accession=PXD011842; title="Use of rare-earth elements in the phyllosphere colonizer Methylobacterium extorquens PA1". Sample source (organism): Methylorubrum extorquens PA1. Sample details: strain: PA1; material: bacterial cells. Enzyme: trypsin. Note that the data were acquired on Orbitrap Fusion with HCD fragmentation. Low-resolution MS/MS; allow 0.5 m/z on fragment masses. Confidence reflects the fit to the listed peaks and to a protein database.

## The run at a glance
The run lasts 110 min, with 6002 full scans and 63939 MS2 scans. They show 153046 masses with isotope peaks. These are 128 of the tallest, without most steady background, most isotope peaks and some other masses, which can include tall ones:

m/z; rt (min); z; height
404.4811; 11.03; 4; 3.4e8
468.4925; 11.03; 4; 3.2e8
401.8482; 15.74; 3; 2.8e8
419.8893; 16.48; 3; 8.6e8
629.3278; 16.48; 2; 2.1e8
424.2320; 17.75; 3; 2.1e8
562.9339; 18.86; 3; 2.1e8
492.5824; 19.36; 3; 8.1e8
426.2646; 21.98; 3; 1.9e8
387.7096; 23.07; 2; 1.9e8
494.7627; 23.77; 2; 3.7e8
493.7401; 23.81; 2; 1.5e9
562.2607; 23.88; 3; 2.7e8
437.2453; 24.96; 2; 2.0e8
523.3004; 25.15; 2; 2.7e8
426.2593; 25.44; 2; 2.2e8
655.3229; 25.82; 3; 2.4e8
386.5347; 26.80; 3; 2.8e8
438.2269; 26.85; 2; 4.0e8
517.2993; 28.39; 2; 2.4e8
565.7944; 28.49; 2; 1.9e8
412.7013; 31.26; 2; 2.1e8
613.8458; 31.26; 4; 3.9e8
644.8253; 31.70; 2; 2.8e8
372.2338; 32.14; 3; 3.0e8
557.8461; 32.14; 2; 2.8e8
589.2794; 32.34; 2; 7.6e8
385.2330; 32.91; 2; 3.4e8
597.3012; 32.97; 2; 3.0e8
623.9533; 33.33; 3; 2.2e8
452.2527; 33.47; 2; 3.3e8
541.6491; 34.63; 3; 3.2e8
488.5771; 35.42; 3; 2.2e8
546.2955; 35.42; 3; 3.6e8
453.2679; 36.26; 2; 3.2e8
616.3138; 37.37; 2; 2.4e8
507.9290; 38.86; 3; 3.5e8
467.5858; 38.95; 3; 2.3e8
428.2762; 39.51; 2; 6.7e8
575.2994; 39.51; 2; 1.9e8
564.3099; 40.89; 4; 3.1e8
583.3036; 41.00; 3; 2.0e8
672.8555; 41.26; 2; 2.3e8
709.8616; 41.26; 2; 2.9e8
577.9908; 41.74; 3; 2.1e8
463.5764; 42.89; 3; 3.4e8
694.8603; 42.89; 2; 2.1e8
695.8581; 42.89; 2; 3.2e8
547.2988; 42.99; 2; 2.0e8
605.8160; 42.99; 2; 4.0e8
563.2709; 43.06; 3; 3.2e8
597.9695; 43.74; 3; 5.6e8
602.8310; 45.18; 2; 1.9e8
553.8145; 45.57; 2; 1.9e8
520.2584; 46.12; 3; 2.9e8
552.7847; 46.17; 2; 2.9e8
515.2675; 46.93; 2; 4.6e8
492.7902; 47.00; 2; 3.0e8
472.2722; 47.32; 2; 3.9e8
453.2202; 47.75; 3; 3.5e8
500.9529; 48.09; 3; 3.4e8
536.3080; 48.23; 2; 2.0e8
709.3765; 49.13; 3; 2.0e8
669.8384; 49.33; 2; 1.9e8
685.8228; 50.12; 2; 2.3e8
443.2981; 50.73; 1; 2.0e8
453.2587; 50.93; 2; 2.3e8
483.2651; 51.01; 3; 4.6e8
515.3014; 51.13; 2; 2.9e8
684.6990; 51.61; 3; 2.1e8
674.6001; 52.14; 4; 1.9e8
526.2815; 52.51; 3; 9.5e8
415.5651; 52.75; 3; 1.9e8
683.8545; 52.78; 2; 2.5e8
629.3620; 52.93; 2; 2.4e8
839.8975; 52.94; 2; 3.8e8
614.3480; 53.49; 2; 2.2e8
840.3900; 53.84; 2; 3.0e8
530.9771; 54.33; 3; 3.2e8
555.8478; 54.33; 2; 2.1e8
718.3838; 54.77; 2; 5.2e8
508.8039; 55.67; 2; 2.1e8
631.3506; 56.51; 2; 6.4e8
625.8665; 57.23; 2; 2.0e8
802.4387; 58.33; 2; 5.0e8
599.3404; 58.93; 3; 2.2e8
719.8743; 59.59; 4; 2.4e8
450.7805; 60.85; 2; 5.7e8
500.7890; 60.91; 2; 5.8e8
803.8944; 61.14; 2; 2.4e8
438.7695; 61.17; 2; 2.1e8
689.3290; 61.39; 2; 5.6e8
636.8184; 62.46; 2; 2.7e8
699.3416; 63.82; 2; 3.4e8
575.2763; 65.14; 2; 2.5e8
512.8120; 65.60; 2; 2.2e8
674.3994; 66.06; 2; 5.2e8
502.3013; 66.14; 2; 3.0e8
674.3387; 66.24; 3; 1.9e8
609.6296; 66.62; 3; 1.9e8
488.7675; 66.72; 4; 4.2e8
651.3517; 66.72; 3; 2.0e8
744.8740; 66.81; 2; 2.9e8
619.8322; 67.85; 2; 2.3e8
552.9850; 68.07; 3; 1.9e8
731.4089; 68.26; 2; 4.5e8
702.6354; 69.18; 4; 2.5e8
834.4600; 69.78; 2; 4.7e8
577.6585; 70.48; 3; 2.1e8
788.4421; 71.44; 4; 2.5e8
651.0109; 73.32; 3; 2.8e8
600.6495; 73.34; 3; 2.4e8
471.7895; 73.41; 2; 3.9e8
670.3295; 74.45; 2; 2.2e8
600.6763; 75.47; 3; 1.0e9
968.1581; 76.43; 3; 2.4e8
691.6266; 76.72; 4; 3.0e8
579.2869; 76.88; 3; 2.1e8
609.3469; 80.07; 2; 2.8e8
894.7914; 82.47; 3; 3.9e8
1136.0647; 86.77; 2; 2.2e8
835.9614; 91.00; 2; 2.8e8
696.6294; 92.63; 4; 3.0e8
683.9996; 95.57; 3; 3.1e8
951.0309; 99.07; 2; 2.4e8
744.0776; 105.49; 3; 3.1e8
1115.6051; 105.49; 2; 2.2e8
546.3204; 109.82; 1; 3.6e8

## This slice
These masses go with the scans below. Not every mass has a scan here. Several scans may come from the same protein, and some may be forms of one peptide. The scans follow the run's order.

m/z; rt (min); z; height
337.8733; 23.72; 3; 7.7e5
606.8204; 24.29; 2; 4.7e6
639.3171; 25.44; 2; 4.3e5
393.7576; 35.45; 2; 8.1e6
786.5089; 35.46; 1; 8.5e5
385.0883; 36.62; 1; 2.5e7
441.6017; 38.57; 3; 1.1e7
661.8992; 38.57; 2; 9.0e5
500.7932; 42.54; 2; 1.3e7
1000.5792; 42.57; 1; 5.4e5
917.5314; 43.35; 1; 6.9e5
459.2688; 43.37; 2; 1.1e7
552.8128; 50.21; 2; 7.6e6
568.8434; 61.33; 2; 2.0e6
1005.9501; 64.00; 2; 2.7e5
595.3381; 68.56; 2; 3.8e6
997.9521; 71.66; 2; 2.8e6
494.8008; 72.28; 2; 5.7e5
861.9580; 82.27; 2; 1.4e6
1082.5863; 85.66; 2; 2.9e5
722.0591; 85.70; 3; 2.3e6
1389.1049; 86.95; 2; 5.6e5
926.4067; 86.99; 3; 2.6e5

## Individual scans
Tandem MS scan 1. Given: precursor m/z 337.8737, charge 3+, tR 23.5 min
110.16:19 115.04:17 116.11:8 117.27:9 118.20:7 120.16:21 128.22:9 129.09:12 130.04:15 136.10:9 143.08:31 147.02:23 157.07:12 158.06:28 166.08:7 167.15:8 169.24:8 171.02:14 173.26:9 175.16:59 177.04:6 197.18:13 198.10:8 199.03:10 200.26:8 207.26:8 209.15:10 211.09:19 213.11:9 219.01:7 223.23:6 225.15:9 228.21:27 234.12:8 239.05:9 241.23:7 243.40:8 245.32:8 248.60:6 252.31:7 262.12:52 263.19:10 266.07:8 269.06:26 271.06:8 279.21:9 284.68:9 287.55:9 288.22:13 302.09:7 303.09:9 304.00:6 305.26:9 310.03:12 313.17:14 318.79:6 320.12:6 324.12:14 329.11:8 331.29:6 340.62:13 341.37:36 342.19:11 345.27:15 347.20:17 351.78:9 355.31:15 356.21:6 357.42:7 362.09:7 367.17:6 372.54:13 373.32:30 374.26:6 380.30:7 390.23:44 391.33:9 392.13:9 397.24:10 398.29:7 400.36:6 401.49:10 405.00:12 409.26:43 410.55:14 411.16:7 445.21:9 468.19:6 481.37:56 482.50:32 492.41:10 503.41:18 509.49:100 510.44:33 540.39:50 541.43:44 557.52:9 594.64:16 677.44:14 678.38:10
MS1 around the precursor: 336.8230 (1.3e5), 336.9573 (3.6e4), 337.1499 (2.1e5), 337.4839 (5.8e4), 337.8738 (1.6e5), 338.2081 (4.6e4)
Candidate sequences: {"ARLPAIQSR": "confident"}
Matched peaks:
175.16,y1
228.21,b2
252.31,y4(2+)
262.12,y2
341.37,b3
390.23,y3
391.33,y3 M+1
503.41,y4
509.49,b5
510.44,b5 M+1

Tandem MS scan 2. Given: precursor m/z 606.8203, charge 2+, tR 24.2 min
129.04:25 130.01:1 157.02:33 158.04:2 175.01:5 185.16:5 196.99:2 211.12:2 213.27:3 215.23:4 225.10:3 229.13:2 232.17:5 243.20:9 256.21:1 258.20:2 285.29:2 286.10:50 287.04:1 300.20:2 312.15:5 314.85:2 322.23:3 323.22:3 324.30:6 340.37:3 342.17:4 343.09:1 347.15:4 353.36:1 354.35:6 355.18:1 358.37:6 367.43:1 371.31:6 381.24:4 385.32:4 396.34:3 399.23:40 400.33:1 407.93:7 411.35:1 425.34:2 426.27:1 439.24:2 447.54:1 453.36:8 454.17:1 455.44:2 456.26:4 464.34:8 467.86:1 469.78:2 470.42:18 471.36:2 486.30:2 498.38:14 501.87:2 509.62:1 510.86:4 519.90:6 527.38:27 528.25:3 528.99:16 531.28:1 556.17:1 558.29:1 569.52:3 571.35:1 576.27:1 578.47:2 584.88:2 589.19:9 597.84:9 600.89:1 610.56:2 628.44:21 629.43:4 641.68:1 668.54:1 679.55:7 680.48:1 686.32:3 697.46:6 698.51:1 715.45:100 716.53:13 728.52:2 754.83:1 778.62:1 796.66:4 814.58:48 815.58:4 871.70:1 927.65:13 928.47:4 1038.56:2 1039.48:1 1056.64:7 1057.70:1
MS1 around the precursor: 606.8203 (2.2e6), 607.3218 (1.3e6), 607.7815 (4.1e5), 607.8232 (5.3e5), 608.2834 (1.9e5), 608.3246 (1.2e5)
Candidate sequences: {"GVELVSTGGTHR": "confident"}
Matched peaks:
129.04,a2
157.02,b2
258.20,a3
286.10,b3
312.15,y2
314.85,y6(2+)
358.37,y7(2+)
371.31,a4
381.24,b4-18
396.34,y3-17
399.23,b4
400.33,b4 M+1
407.93,y8(2+)
453.36,y4-17
454.17,y4-17 M+1
464.34,y9(2+)
470.42,y4 or a5
498.38,b5
527.38,y5
528.25,y5 M+1
528.99,y10(2+)
597.84,prec-18(2+)
628.44,y6
629.43,y6 M+1
686.32,b7
697.46,y7-18
698.51,y7-18 M+1
715.45,y7
716.53,y7 M+1
814.58,y8
815.58,y8 M+1
927.65,y9
928.47,y9 M+1
1056.64,y10
1057.70,y10 M+1

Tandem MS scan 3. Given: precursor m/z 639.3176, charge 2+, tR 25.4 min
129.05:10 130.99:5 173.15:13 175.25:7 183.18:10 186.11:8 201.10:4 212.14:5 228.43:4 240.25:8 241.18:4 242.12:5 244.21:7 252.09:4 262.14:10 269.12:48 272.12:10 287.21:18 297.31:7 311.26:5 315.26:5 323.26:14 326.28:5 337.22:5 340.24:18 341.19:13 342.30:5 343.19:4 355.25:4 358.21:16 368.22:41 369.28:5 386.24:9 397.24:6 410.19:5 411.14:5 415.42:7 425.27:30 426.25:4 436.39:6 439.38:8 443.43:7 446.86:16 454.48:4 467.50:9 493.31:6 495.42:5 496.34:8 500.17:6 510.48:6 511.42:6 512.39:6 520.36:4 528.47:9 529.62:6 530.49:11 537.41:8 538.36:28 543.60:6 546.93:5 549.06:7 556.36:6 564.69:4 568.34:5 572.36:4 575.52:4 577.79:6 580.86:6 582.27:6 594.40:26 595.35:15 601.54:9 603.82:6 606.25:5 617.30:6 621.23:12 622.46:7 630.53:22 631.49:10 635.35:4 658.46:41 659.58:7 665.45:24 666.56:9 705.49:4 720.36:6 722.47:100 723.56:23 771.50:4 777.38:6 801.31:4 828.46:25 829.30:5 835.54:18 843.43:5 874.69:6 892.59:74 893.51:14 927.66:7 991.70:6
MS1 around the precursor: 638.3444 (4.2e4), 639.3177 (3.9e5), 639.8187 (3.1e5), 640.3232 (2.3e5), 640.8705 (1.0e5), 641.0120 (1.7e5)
Candidate sequences: {"GGATVGIGAGQM(+15.99)SR": "confident"}
Matched peaks:
175.25,y1
186.11,b3
244.21,y2-18
262.14,y2
269.12,b4-18
287.21,b4
368.22,b5-18
369.28,b5-18 M+1
386.24,b5
415.42,a6
425.27,b6-18
426.25,b6-18 M+1
443.43,b6
446.86,y9(2+)
520.36,y4-17
528.47,a7
537.41,y4
556.36,b7
594.40,y5
630.53,prec-18(2+)
665.45,y6
666.56,y6 M+1
722.47,y7
723.56,y7 M+1
835.54,y8
892.59,y9
893.51,y9 M+1
991.70,y10

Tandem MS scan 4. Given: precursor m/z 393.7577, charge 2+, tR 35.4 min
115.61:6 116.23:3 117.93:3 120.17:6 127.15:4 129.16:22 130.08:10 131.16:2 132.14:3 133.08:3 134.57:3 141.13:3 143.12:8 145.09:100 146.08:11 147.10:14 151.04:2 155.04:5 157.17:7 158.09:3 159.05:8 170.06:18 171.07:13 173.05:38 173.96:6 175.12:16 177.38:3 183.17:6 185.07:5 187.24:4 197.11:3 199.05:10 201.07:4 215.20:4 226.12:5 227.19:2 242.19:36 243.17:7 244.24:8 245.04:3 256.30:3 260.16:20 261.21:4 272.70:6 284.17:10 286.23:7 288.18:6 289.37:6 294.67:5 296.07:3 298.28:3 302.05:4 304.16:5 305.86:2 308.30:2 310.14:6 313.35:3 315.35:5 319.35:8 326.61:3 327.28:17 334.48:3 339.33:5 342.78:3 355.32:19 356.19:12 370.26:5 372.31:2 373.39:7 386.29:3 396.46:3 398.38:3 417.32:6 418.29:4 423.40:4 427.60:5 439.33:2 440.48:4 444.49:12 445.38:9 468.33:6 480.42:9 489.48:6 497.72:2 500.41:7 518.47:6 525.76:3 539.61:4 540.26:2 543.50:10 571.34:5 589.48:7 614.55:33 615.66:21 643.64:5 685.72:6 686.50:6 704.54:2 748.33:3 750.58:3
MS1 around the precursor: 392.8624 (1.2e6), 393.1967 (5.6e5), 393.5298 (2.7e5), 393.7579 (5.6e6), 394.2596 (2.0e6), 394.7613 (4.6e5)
Candidate sequences: {"TAAVAIIK": "confident"}
Matched peaks:
129.16,y1-18
145.09,a2
147.10,y1
173.05,b2
226.12,b3-18
242.19,y2-18
244.24,b3
260.16,y2
355.32,y3-18
373.39,y3
444.49,y4
543.50,y5
614.55,y6

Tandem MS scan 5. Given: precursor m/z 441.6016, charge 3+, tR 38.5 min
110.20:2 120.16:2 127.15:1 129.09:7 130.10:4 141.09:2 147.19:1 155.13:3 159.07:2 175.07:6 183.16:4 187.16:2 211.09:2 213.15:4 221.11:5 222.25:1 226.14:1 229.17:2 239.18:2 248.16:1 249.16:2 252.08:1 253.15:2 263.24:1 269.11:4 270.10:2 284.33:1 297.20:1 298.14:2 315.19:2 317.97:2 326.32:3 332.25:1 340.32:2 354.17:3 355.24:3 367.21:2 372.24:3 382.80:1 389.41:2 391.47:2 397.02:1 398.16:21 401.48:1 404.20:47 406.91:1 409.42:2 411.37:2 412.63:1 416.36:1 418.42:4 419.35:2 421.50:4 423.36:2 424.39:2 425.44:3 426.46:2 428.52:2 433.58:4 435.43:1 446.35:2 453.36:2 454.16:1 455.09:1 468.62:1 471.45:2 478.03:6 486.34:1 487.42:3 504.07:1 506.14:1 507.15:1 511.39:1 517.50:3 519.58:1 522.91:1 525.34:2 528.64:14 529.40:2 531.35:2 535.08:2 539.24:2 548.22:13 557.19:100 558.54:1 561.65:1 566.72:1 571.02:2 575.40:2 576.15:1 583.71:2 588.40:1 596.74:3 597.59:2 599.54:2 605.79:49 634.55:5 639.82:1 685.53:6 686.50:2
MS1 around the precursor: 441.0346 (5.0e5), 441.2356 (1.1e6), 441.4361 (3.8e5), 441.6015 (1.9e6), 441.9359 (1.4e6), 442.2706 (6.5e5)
Candidate sequences: {"LPGTLRPGIATAR": "confident"}
Matched peaks:
175.07,y1
183.16,a2
398.16,y12-18(3+)
404.20,y12(3+)
418.42,y4
421.50,y8(2+)
453.36,b9(2+)
478.03,y9(2+)
528.64,y10(2+)
548.22,y11-18(2+)
557.19,y11(2+)
605.79,y12(2+)
685.53,y7
686.50,y7 M+1

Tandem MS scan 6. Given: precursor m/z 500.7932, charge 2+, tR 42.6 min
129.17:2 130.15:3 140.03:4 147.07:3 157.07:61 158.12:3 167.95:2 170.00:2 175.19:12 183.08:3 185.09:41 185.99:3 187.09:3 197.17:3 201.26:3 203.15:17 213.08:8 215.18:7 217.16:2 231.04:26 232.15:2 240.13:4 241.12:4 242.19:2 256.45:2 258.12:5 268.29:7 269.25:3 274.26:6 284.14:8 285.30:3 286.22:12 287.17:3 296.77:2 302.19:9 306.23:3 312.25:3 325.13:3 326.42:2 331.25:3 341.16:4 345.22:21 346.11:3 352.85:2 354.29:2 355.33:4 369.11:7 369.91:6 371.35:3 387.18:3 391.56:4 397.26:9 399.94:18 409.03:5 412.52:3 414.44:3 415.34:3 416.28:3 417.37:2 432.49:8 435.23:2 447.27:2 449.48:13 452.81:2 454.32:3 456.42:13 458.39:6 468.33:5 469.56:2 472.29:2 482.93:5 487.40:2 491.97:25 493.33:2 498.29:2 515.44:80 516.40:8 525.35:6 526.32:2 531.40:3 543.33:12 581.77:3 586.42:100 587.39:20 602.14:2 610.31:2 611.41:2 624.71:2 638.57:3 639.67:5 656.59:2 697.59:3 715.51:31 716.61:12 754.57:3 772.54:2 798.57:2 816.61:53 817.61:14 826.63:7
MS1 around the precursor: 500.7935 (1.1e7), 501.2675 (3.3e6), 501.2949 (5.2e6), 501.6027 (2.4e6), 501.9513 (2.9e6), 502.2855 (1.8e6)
Candidate sequences: {"ALTEAGLAVR": "confident"}
Matched peaks:
157.07,a2 or y1-18
175.19,y1
185.09,b2
268.29,b3-18
274.26,y2
286.22,b3
345.22,y3
397.26,b4-18
399.94,y8-18(2+)
456.42,y9-18(2+)
458.39,y4
468.33,b5-18
491.97,prec-18(2+)
515.44,y5
516.40,y5 M+1
525.35,b6-18
526.32,b6-18 M+1
543.33,b6
586.42,y6
587.39,y6 M+1
715.51,y7
716.61,y7 M+1
816.61,y8
817.61,y8 M+1
826.63,b9

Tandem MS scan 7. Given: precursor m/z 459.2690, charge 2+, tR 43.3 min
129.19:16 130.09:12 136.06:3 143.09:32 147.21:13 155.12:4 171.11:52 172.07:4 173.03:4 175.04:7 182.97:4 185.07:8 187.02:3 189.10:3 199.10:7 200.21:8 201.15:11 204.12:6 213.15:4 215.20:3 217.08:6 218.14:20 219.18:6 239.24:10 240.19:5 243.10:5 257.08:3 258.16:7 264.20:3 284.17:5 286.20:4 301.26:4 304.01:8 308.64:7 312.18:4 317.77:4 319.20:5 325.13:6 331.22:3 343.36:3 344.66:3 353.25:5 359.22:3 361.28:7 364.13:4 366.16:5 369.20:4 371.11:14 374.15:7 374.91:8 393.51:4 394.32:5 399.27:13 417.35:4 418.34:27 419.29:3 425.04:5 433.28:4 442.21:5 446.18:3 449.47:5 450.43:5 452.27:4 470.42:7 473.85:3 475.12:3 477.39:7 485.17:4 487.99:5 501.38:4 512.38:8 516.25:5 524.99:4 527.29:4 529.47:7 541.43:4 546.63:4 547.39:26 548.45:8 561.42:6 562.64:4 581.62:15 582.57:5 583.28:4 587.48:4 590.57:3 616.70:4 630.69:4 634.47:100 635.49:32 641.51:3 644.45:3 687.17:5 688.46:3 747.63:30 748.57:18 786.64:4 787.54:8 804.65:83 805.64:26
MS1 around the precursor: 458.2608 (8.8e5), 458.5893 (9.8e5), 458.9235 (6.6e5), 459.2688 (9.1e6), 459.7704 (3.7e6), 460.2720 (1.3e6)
Candidate sequences: {"LGLSESLAK": "confident"}
Matched peaks:
129.19,y1-18
143.09,a2
147.21,y1
171.11,b2
218.14,y2
331.22,y3
353.25,b4-18
371.11,b4
418.34,y4
419.29,y4 M+1
547.39,y5
548.45,y5 M+1
587.48,b6
634.47,y6
635.49,y6 M+1
747.63,y7
748.57,y7 M+1
804.65,y8
805.64,y8 M+1

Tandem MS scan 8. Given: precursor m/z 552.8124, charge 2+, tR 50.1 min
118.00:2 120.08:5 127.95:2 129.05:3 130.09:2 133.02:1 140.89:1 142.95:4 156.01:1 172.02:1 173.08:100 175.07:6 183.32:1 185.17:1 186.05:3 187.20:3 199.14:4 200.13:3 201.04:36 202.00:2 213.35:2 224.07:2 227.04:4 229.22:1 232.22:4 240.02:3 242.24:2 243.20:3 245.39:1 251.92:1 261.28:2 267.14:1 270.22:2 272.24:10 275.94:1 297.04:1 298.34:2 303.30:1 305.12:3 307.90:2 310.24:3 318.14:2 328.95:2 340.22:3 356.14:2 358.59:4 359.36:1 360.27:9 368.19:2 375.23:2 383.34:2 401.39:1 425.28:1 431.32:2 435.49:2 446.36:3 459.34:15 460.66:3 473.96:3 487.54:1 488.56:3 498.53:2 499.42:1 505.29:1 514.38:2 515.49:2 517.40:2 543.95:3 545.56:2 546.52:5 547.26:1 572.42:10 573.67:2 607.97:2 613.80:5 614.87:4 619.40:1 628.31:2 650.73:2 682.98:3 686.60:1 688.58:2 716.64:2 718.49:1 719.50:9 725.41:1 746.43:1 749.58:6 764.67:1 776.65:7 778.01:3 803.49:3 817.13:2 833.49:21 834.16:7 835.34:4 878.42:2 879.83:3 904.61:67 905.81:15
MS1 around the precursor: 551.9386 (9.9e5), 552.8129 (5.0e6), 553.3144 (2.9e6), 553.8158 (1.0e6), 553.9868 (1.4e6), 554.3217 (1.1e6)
Candidate sequences: {"TVAGGFLVQGR": "confident"}
Matched peaks:
120.08,F immonium
173.08,a2
201.04,b2
232.22,y2
272.24,b3
360.27,y3
368.19,b5-18
459.34,y4
572.42,y5
719.50,y6
833.49,y8
904.61,y9
905.81,y9 M+1

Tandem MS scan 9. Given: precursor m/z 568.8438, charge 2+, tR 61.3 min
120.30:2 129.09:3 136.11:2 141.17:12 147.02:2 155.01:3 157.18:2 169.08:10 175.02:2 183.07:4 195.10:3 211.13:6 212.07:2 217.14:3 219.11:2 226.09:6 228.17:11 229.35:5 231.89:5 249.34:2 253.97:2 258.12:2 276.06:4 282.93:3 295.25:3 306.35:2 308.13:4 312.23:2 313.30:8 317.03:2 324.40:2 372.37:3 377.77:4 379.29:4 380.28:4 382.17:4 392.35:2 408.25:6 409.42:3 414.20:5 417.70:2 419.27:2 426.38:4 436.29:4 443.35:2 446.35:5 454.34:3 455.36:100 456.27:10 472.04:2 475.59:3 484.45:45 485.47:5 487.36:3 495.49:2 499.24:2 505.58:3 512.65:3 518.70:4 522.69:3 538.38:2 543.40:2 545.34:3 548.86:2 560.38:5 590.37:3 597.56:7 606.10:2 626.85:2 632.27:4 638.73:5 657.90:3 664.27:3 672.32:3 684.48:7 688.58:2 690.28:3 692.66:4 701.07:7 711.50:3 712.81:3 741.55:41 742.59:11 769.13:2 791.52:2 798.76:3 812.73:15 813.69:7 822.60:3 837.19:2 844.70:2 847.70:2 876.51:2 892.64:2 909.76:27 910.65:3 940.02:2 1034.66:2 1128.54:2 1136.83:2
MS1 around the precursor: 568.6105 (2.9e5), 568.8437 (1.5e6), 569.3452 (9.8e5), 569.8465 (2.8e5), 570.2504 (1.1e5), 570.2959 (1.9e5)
Candidate sequences: {"LNPAGSIPVLR": "confident"}
Matched peaks:
157.18,y1-18
211.13,b2-17
228.17,b2
379.29,b4-17
436.29,b5-17
455.36,y9(2+)
484.45,y4
485.47,y4 M+1
597.56,y5
684.48,y6
741.55,y7
742.59,y7 M+1
812.73,y8
813.69,y8 M+1
909.76,y9
910.65,y9 M+1

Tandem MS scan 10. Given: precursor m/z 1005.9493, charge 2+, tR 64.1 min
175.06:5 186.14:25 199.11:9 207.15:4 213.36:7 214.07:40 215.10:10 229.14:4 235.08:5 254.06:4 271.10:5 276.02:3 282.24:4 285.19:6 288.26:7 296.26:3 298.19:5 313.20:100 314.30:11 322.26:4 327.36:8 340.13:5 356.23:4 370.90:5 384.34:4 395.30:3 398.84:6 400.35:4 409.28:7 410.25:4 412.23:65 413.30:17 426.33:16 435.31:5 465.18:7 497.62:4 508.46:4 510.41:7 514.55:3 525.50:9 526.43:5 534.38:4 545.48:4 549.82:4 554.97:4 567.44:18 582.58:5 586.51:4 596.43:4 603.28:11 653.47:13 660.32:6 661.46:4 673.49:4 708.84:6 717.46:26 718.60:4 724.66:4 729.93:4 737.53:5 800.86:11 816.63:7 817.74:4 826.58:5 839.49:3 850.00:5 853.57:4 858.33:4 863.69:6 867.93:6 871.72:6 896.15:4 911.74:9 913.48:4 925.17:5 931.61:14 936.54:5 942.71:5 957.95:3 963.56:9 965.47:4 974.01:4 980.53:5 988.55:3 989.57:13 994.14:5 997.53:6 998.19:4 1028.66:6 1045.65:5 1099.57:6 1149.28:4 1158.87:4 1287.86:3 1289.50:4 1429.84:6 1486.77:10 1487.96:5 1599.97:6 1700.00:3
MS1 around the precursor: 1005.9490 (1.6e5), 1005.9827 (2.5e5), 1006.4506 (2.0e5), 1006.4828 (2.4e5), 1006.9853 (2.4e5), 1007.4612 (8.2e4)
Candidate sequences: {"AYDDC(+57.02)VENIDVGGPAM(+15.99)IR": "probable"}
Matched peaks:
175.06,y1
207.15,a2
235.08,b2
288.26,y2
322.26,a3
435.31,y3
465.18,b4
603.28,y5
660.32,y6
717.46,y7
718.60,y7 M+1
816.63,y8
817.74,y8 M+1
853.57,b7
913.48,y9-18
931.61,y9

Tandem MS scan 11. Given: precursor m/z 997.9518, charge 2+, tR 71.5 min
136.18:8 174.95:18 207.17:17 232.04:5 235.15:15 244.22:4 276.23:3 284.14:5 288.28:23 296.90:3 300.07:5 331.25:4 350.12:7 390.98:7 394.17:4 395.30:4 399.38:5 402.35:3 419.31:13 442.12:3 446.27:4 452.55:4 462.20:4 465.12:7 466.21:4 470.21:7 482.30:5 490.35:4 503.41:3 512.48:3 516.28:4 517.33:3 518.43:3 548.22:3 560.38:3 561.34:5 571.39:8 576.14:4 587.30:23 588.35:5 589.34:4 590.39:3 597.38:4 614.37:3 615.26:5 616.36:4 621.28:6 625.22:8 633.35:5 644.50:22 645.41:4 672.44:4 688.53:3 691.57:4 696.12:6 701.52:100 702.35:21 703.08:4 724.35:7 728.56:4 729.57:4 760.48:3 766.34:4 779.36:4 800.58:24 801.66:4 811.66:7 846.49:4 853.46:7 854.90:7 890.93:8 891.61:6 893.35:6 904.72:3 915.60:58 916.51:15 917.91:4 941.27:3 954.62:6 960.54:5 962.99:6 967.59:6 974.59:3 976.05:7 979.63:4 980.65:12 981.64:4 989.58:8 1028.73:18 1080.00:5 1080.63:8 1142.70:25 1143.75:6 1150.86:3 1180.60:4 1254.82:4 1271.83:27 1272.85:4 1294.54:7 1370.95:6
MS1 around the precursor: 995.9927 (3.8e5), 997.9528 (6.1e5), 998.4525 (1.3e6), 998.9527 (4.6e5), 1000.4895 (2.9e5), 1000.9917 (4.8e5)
Compared with scan 10, the neutral mass is about 15.99 Da lighter. The peaks in common include that scan's b2, b7 and y2. Moved by the same mass: scan 10's y3 to 419.31, y5 to 587.30, y6 to 644.50, y7 to 701.52, y8 to 800.58.
Candidate sequences: {"AYDDC(+57.02)VENIDVGGPAMIR": "confident"}
Matched peaks:
136.18,Y immonium
207.17,a2
235.15,b2
288.28,y2
402.35,y3-17
419.31,y3
490.35,y4
587.30,y5
588.35,y5 M+1
597.38,a5
625.22,b5
644.50,y6
645.41,y6 M+1
701.52,y7
702.35,y7 M+1
724.35,b6
800.58,y8
801.66,y8 M+1
853.46,b7
915.60,y9
916.51,y9 M+1
967.59,b8
1028.73,y10
1080.63,b9
1142.70,y11
1143.75,y11 M+1
1271.83,y12
1272.85,y12 M+1
1294.54,b11

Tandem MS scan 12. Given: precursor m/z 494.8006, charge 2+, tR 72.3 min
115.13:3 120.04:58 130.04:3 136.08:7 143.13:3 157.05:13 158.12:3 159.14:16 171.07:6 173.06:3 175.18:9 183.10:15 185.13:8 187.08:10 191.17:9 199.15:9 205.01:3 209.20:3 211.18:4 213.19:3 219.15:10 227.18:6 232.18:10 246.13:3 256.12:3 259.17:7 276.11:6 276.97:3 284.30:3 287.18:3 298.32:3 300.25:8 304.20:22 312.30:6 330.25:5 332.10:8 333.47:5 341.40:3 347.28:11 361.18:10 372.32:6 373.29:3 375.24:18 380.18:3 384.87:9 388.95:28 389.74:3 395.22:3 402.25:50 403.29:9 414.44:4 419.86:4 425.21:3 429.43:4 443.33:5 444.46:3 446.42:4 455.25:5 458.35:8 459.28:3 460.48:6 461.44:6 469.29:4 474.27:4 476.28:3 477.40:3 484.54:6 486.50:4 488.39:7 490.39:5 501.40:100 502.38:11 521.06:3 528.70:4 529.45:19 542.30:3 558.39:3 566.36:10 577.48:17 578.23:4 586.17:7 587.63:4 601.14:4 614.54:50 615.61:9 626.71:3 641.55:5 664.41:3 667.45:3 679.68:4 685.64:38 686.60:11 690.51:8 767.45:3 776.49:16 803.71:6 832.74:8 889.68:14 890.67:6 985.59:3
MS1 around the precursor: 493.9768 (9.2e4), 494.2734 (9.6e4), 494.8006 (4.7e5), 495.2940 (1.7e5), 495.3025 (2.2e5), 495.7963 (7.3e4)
Candidate sequences: {"VGFAIVGLGR": "confident"}
Matched peaks:
120.04,F immonium
157.05,b2
175.18,y1
232.18,y2
276.11,a3
304.20,b3
347.28,a4
375.24,b4
402.25,y4
403.29,y4 M+1
488.39,b5
501.40,y5
502.38,y5 M+1
614.54,y6
615.61,y6 M+1
685.64,y7
686.60,y7 M+1
889.68,y9
890.67,y9 M+1

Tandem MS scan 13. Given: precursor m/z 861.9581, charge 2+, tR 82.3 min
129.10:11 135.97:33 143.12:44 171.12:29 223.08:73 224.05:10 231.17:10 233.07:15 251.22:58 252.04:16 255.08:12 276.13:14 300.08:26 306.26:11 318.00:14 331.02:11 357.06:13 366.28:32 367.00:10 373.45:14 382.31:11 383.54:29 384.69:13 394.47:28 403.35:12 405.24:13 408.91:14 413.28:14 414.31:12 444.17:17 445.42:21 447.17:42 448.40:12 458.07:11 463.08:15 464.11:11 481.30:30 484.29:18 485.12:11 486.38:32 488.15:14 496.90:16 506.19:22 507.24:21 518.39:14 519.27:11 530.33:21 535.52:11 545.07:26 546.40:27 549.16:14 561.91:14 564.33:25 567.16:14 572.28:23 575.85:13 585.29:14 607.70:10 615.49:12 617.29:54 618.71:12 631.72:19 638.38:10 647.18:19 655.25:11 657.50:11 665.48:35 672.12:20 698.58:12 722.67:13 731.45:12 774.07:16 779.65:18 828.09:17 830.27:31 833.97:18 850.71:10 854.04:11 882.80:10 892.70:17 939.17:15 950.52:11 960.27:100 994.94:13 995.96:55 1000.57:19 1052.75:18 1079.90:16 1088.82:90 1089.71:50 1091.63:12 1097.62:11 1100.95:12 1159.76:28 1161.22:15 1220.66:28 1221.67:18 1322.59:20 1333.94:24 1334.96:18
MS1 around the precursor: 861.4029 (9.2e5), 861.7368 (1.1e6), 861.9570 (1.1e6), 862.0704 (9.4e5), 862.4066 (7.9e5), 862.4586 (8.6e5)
Candidate sequences: {"AVETYAPVIQEYLAR": "probable"}
Matched peaks:
135.97,Y immonium
143.12,a2
171.12,b2
300.08,b3
447.17,y7(2+)
545.07,y9(2+)
546.40,b5-18
564.33,b5
617.29,b6-18
779.65,y6
892.70,y7
1088.82,y9
1089.71,y9 M+1
1159.76,y10
1322.59,y11

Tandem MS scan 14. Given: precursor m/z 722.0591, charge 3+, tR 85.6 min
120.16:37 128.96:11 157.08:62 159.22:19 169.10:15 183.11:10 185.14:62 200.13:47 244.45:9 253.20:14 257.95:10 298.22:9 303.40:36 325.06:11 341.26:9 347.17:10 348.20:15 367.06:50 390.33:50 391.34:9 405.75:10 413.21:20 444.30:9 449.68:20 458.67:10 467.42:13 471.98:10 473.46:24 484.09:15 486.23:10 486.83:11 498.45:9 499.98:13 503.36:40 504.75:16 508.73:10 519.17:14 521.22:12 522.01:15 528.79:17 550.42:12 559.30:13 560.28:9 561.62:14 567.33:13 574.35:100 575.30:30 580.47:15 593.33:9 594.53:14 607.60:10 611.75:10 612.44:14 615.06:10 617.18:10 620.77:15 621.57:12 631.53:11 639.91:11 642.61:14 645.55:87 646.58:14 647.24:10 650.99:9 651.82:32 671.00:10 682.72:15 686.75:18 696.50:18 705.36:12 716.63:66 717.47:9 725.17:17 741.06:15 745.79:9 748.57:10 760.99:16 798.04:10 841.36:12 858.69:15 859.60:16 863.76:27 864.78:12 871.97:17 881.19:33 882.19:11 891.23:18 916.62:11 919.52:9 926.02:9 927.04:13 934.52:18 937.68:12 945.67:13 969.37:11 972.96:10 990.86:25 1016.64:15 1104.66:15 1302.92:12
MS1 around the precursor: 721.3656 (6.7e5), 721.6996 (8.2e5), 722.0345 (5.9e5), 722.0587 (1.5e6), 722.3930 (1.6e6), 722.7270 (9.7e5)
Candidate sequences: {"ALLSVSDKTGLTDFAAALSQR": "confident"}
Matched peaks:
120.16,F immonium
157.08,a2 or y1-18
185.14,b2
303.40,y2
390.33,y3
391.34,y3 M+1
458.67,b9(2+)
503.36,y4
574.35,y5
575.30,y5 M+1
645.55,y6
646.58,y6 M+1
651.82,b13(2+)
716.63,y7
717.47,y7 M+1
725.17,b14(2+)
841.36,y16(2+)
863.76,y8
864.78,y8 M+1
990.86,y19(2+)

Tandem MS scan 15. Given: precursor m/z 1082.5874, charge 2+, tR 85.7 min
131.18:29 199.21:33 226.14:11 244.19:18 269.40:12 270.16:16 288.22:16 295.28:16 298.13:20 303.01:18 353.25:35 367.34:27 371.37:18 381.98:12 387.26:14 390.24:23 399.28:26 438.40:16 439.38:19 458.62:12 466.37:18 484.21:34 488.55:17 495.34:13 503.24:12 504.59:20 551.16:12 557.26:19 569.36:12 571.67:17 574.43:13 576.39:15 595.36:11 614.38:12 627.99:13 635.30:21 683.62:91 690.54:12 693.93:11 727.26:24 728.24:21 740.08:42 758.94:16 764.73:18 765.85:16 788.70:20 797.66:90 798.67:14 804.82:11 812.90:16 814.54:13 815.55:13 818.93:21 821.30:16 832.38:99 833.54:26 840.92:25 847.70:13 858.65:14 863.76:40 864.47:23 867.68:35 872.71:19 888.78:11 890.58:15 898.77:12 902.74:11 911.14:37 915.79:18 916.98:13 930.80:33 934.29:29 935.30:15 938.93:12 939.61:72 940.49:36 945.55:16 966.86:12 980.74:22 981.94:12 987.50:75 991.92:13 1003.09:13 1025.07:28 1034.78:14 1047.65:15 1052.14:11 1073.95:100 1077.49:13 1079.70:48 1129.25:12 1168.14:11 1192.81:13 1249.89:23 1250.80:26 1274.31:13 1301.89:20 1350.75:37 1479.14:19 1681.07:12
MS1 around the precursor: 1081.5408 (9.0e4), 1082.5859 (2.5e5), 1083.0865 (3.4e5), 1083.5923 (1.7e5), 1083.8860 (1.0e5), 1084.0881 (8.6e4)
The same neutral mass as scan 14, at another charge and at about the same time. The peaks in common include that scan's y2, y3, y4, y5 and y8.
Candidate sequences: {"ALLSVSDKTGLTDFAAALSQR": "confident"}
Matched peaks:
270.16,a3
298.13,b3
303.01,y2
367.34,b4-18
390.24,y3
466.37,b5-18
484.21,b5
503.24,y4
571.67,b6
574.43,y5
740.08,y14(2+)
797.66,y15(2+) or b8-17
814.54,b8
863.76,y8
890.58,y17(2+)
915.79,b9
916.98,b9 M+1
934.29,y18(2+)
1073.95,prec-18(2+)
1079.70,y10
1192.81,y11
1249.89,y12
1301.89,b13
1350.75,y13
1681.07,y16

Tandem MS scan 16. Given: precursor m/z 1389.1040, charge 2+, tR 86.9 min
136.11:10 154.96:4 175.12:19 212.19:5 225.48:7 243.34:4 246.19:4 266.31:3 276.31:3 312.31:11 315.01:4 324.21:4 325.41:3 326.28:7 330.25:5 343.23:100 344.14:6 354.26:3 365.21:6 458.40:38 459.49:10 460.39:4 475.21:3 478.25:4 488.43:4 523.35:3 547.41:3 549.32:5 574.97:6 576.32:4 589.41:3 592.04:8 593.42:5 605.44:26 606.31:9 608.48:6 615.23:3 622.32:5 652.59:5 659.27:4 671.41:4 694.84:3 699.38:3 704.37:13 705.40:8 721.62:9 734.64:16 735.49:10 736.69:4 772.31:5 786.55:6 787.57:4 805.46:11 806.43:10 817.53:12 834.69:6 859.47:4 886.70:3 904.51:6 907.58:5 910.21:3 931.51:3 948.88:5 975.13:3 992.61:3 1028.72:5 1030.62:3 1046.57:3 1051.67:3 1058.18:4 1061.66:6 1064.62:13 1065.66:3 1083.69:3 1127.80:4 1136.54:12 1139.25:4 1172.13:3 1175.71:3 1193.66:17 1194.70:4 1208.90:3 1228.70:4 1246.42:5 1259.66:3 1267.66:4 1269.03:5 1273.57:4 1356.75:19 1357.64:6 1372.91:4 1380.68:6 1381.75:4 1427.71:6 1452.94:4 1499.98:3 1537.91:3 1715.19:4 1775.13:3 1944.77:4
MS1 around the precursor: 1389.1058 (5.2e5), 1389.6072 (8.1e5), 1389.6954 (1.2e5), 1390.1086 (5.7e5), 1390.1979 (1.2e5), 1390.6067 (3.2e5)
Candidate sequences: {"ELSYNNLNDTDAAYEC(+57.02)VAEFDPAR": "confident"}
Matched peaks:
136.11,Y immonium
175.12,y1
243.34,b2
246.19,y2
312.31,b3-18
326.28,y3-17
330.25,b3
343.23,y3
458.40,y4
459.49,y4 M+1
475.21,b4-18
589.41,b5-18
605.44,y5
606.31,y5 M+1
704.37,b6-17
705.40,b6-17 M+1
721.62,b6
734.64,y6
735.49,y6 M+1
805.46,y7
817.53,b7-17
834.69,b7
886.70,y8-18
904.51,y8
931.51,b8-17
1064.62,y9
1065.66,y9 M+1
1136.54,a10
1175.71,y10-18
1193.66,y10
1194.70,y10 M+1
1356.75,y11
1357.64,y11 M+1
1427.71,y12

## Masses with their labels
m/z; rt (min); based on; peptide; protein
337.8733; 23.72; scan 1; ARLPAIQSR; Glutathione S-transferase domain (B7KXH3)
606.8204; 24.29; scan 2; GVELVSTGGTHR; purH
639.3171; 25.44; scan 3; GGATVGIGAGQM(+15.99)SR; purH
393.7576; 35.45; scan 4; TAAVAIIK; purH
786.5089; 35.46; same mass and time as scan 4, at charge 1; TAAVAIIK; purH
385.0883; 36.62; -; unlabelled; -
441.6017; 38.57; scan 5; LPGTLRPGIATAR; purH
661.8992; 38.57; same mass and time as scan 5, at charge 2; LPGTLRPGIATAR; purH
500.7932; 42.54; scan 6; ALTEAGLAVR; purH
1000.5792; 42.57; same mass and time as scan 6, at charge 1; ALTEAGLAVR; purH
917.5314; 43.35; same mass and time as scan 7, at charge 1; LGLSESLAK; purH
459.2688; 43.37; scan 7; LGLSESLAK; purH
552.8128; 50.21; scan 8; TVAGGFLVQGR; purH
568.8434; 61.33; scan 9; LNPAGSIPVLR; Glutathione S-transferase domain (B7KXH3)
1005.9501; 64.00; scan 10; AYDDC(+57.02)VENIDVGGPAM(+15.99)IR; purH
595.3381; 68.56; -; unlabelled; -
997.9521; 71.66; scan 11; AYDDC(+57.02)VENIDVGGPAMIR; purH
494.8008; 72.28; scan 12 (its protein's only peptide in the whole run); VGFAIVGLGR; Gfo/Idh/MocA family oxidoreductase (A0AAX3WCU9) (rests on one peptide)
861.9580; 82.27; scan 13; AVETYAPVIQEYLAR; Glutathione S-transferase domain (B7KXH3)
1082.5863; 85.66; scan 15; ALLSVSDKTGLTDFAAALSQR; purH
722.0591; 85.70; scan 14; ALLSVSDKTGLTDFAAALSQR; purH
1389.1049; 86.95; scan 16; ELSYNNLNDTDAAYEC(+57.02)VAEFDPAR; purH
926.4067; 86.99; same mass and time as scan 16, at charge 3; ELSYNNLNDTDAAYEC(+57.02)VAEFDPAR; purH

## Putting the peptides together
- Scans 1, 9 and 13: 3 peptides of Glutathione S-transferase domain (Mchl_2200, B7KXH3, Methylorubrum extorquens). These scans cover residues 45-55, 136-144 and 175-189 of its 202 residues.
- Scans 2, 3, 4, 5, 6, 7, 8, 10, 11, 14, 15 and 16: 10 peptides of Bifunctional purine biosynthesis protein PurH (purH, B7KPP2, Methylorubrum extorquens). These scans cover residues 11-53, 120-137, 234-246, 252-283, 377-387, 433-446 and 464-472 of its 532 residues.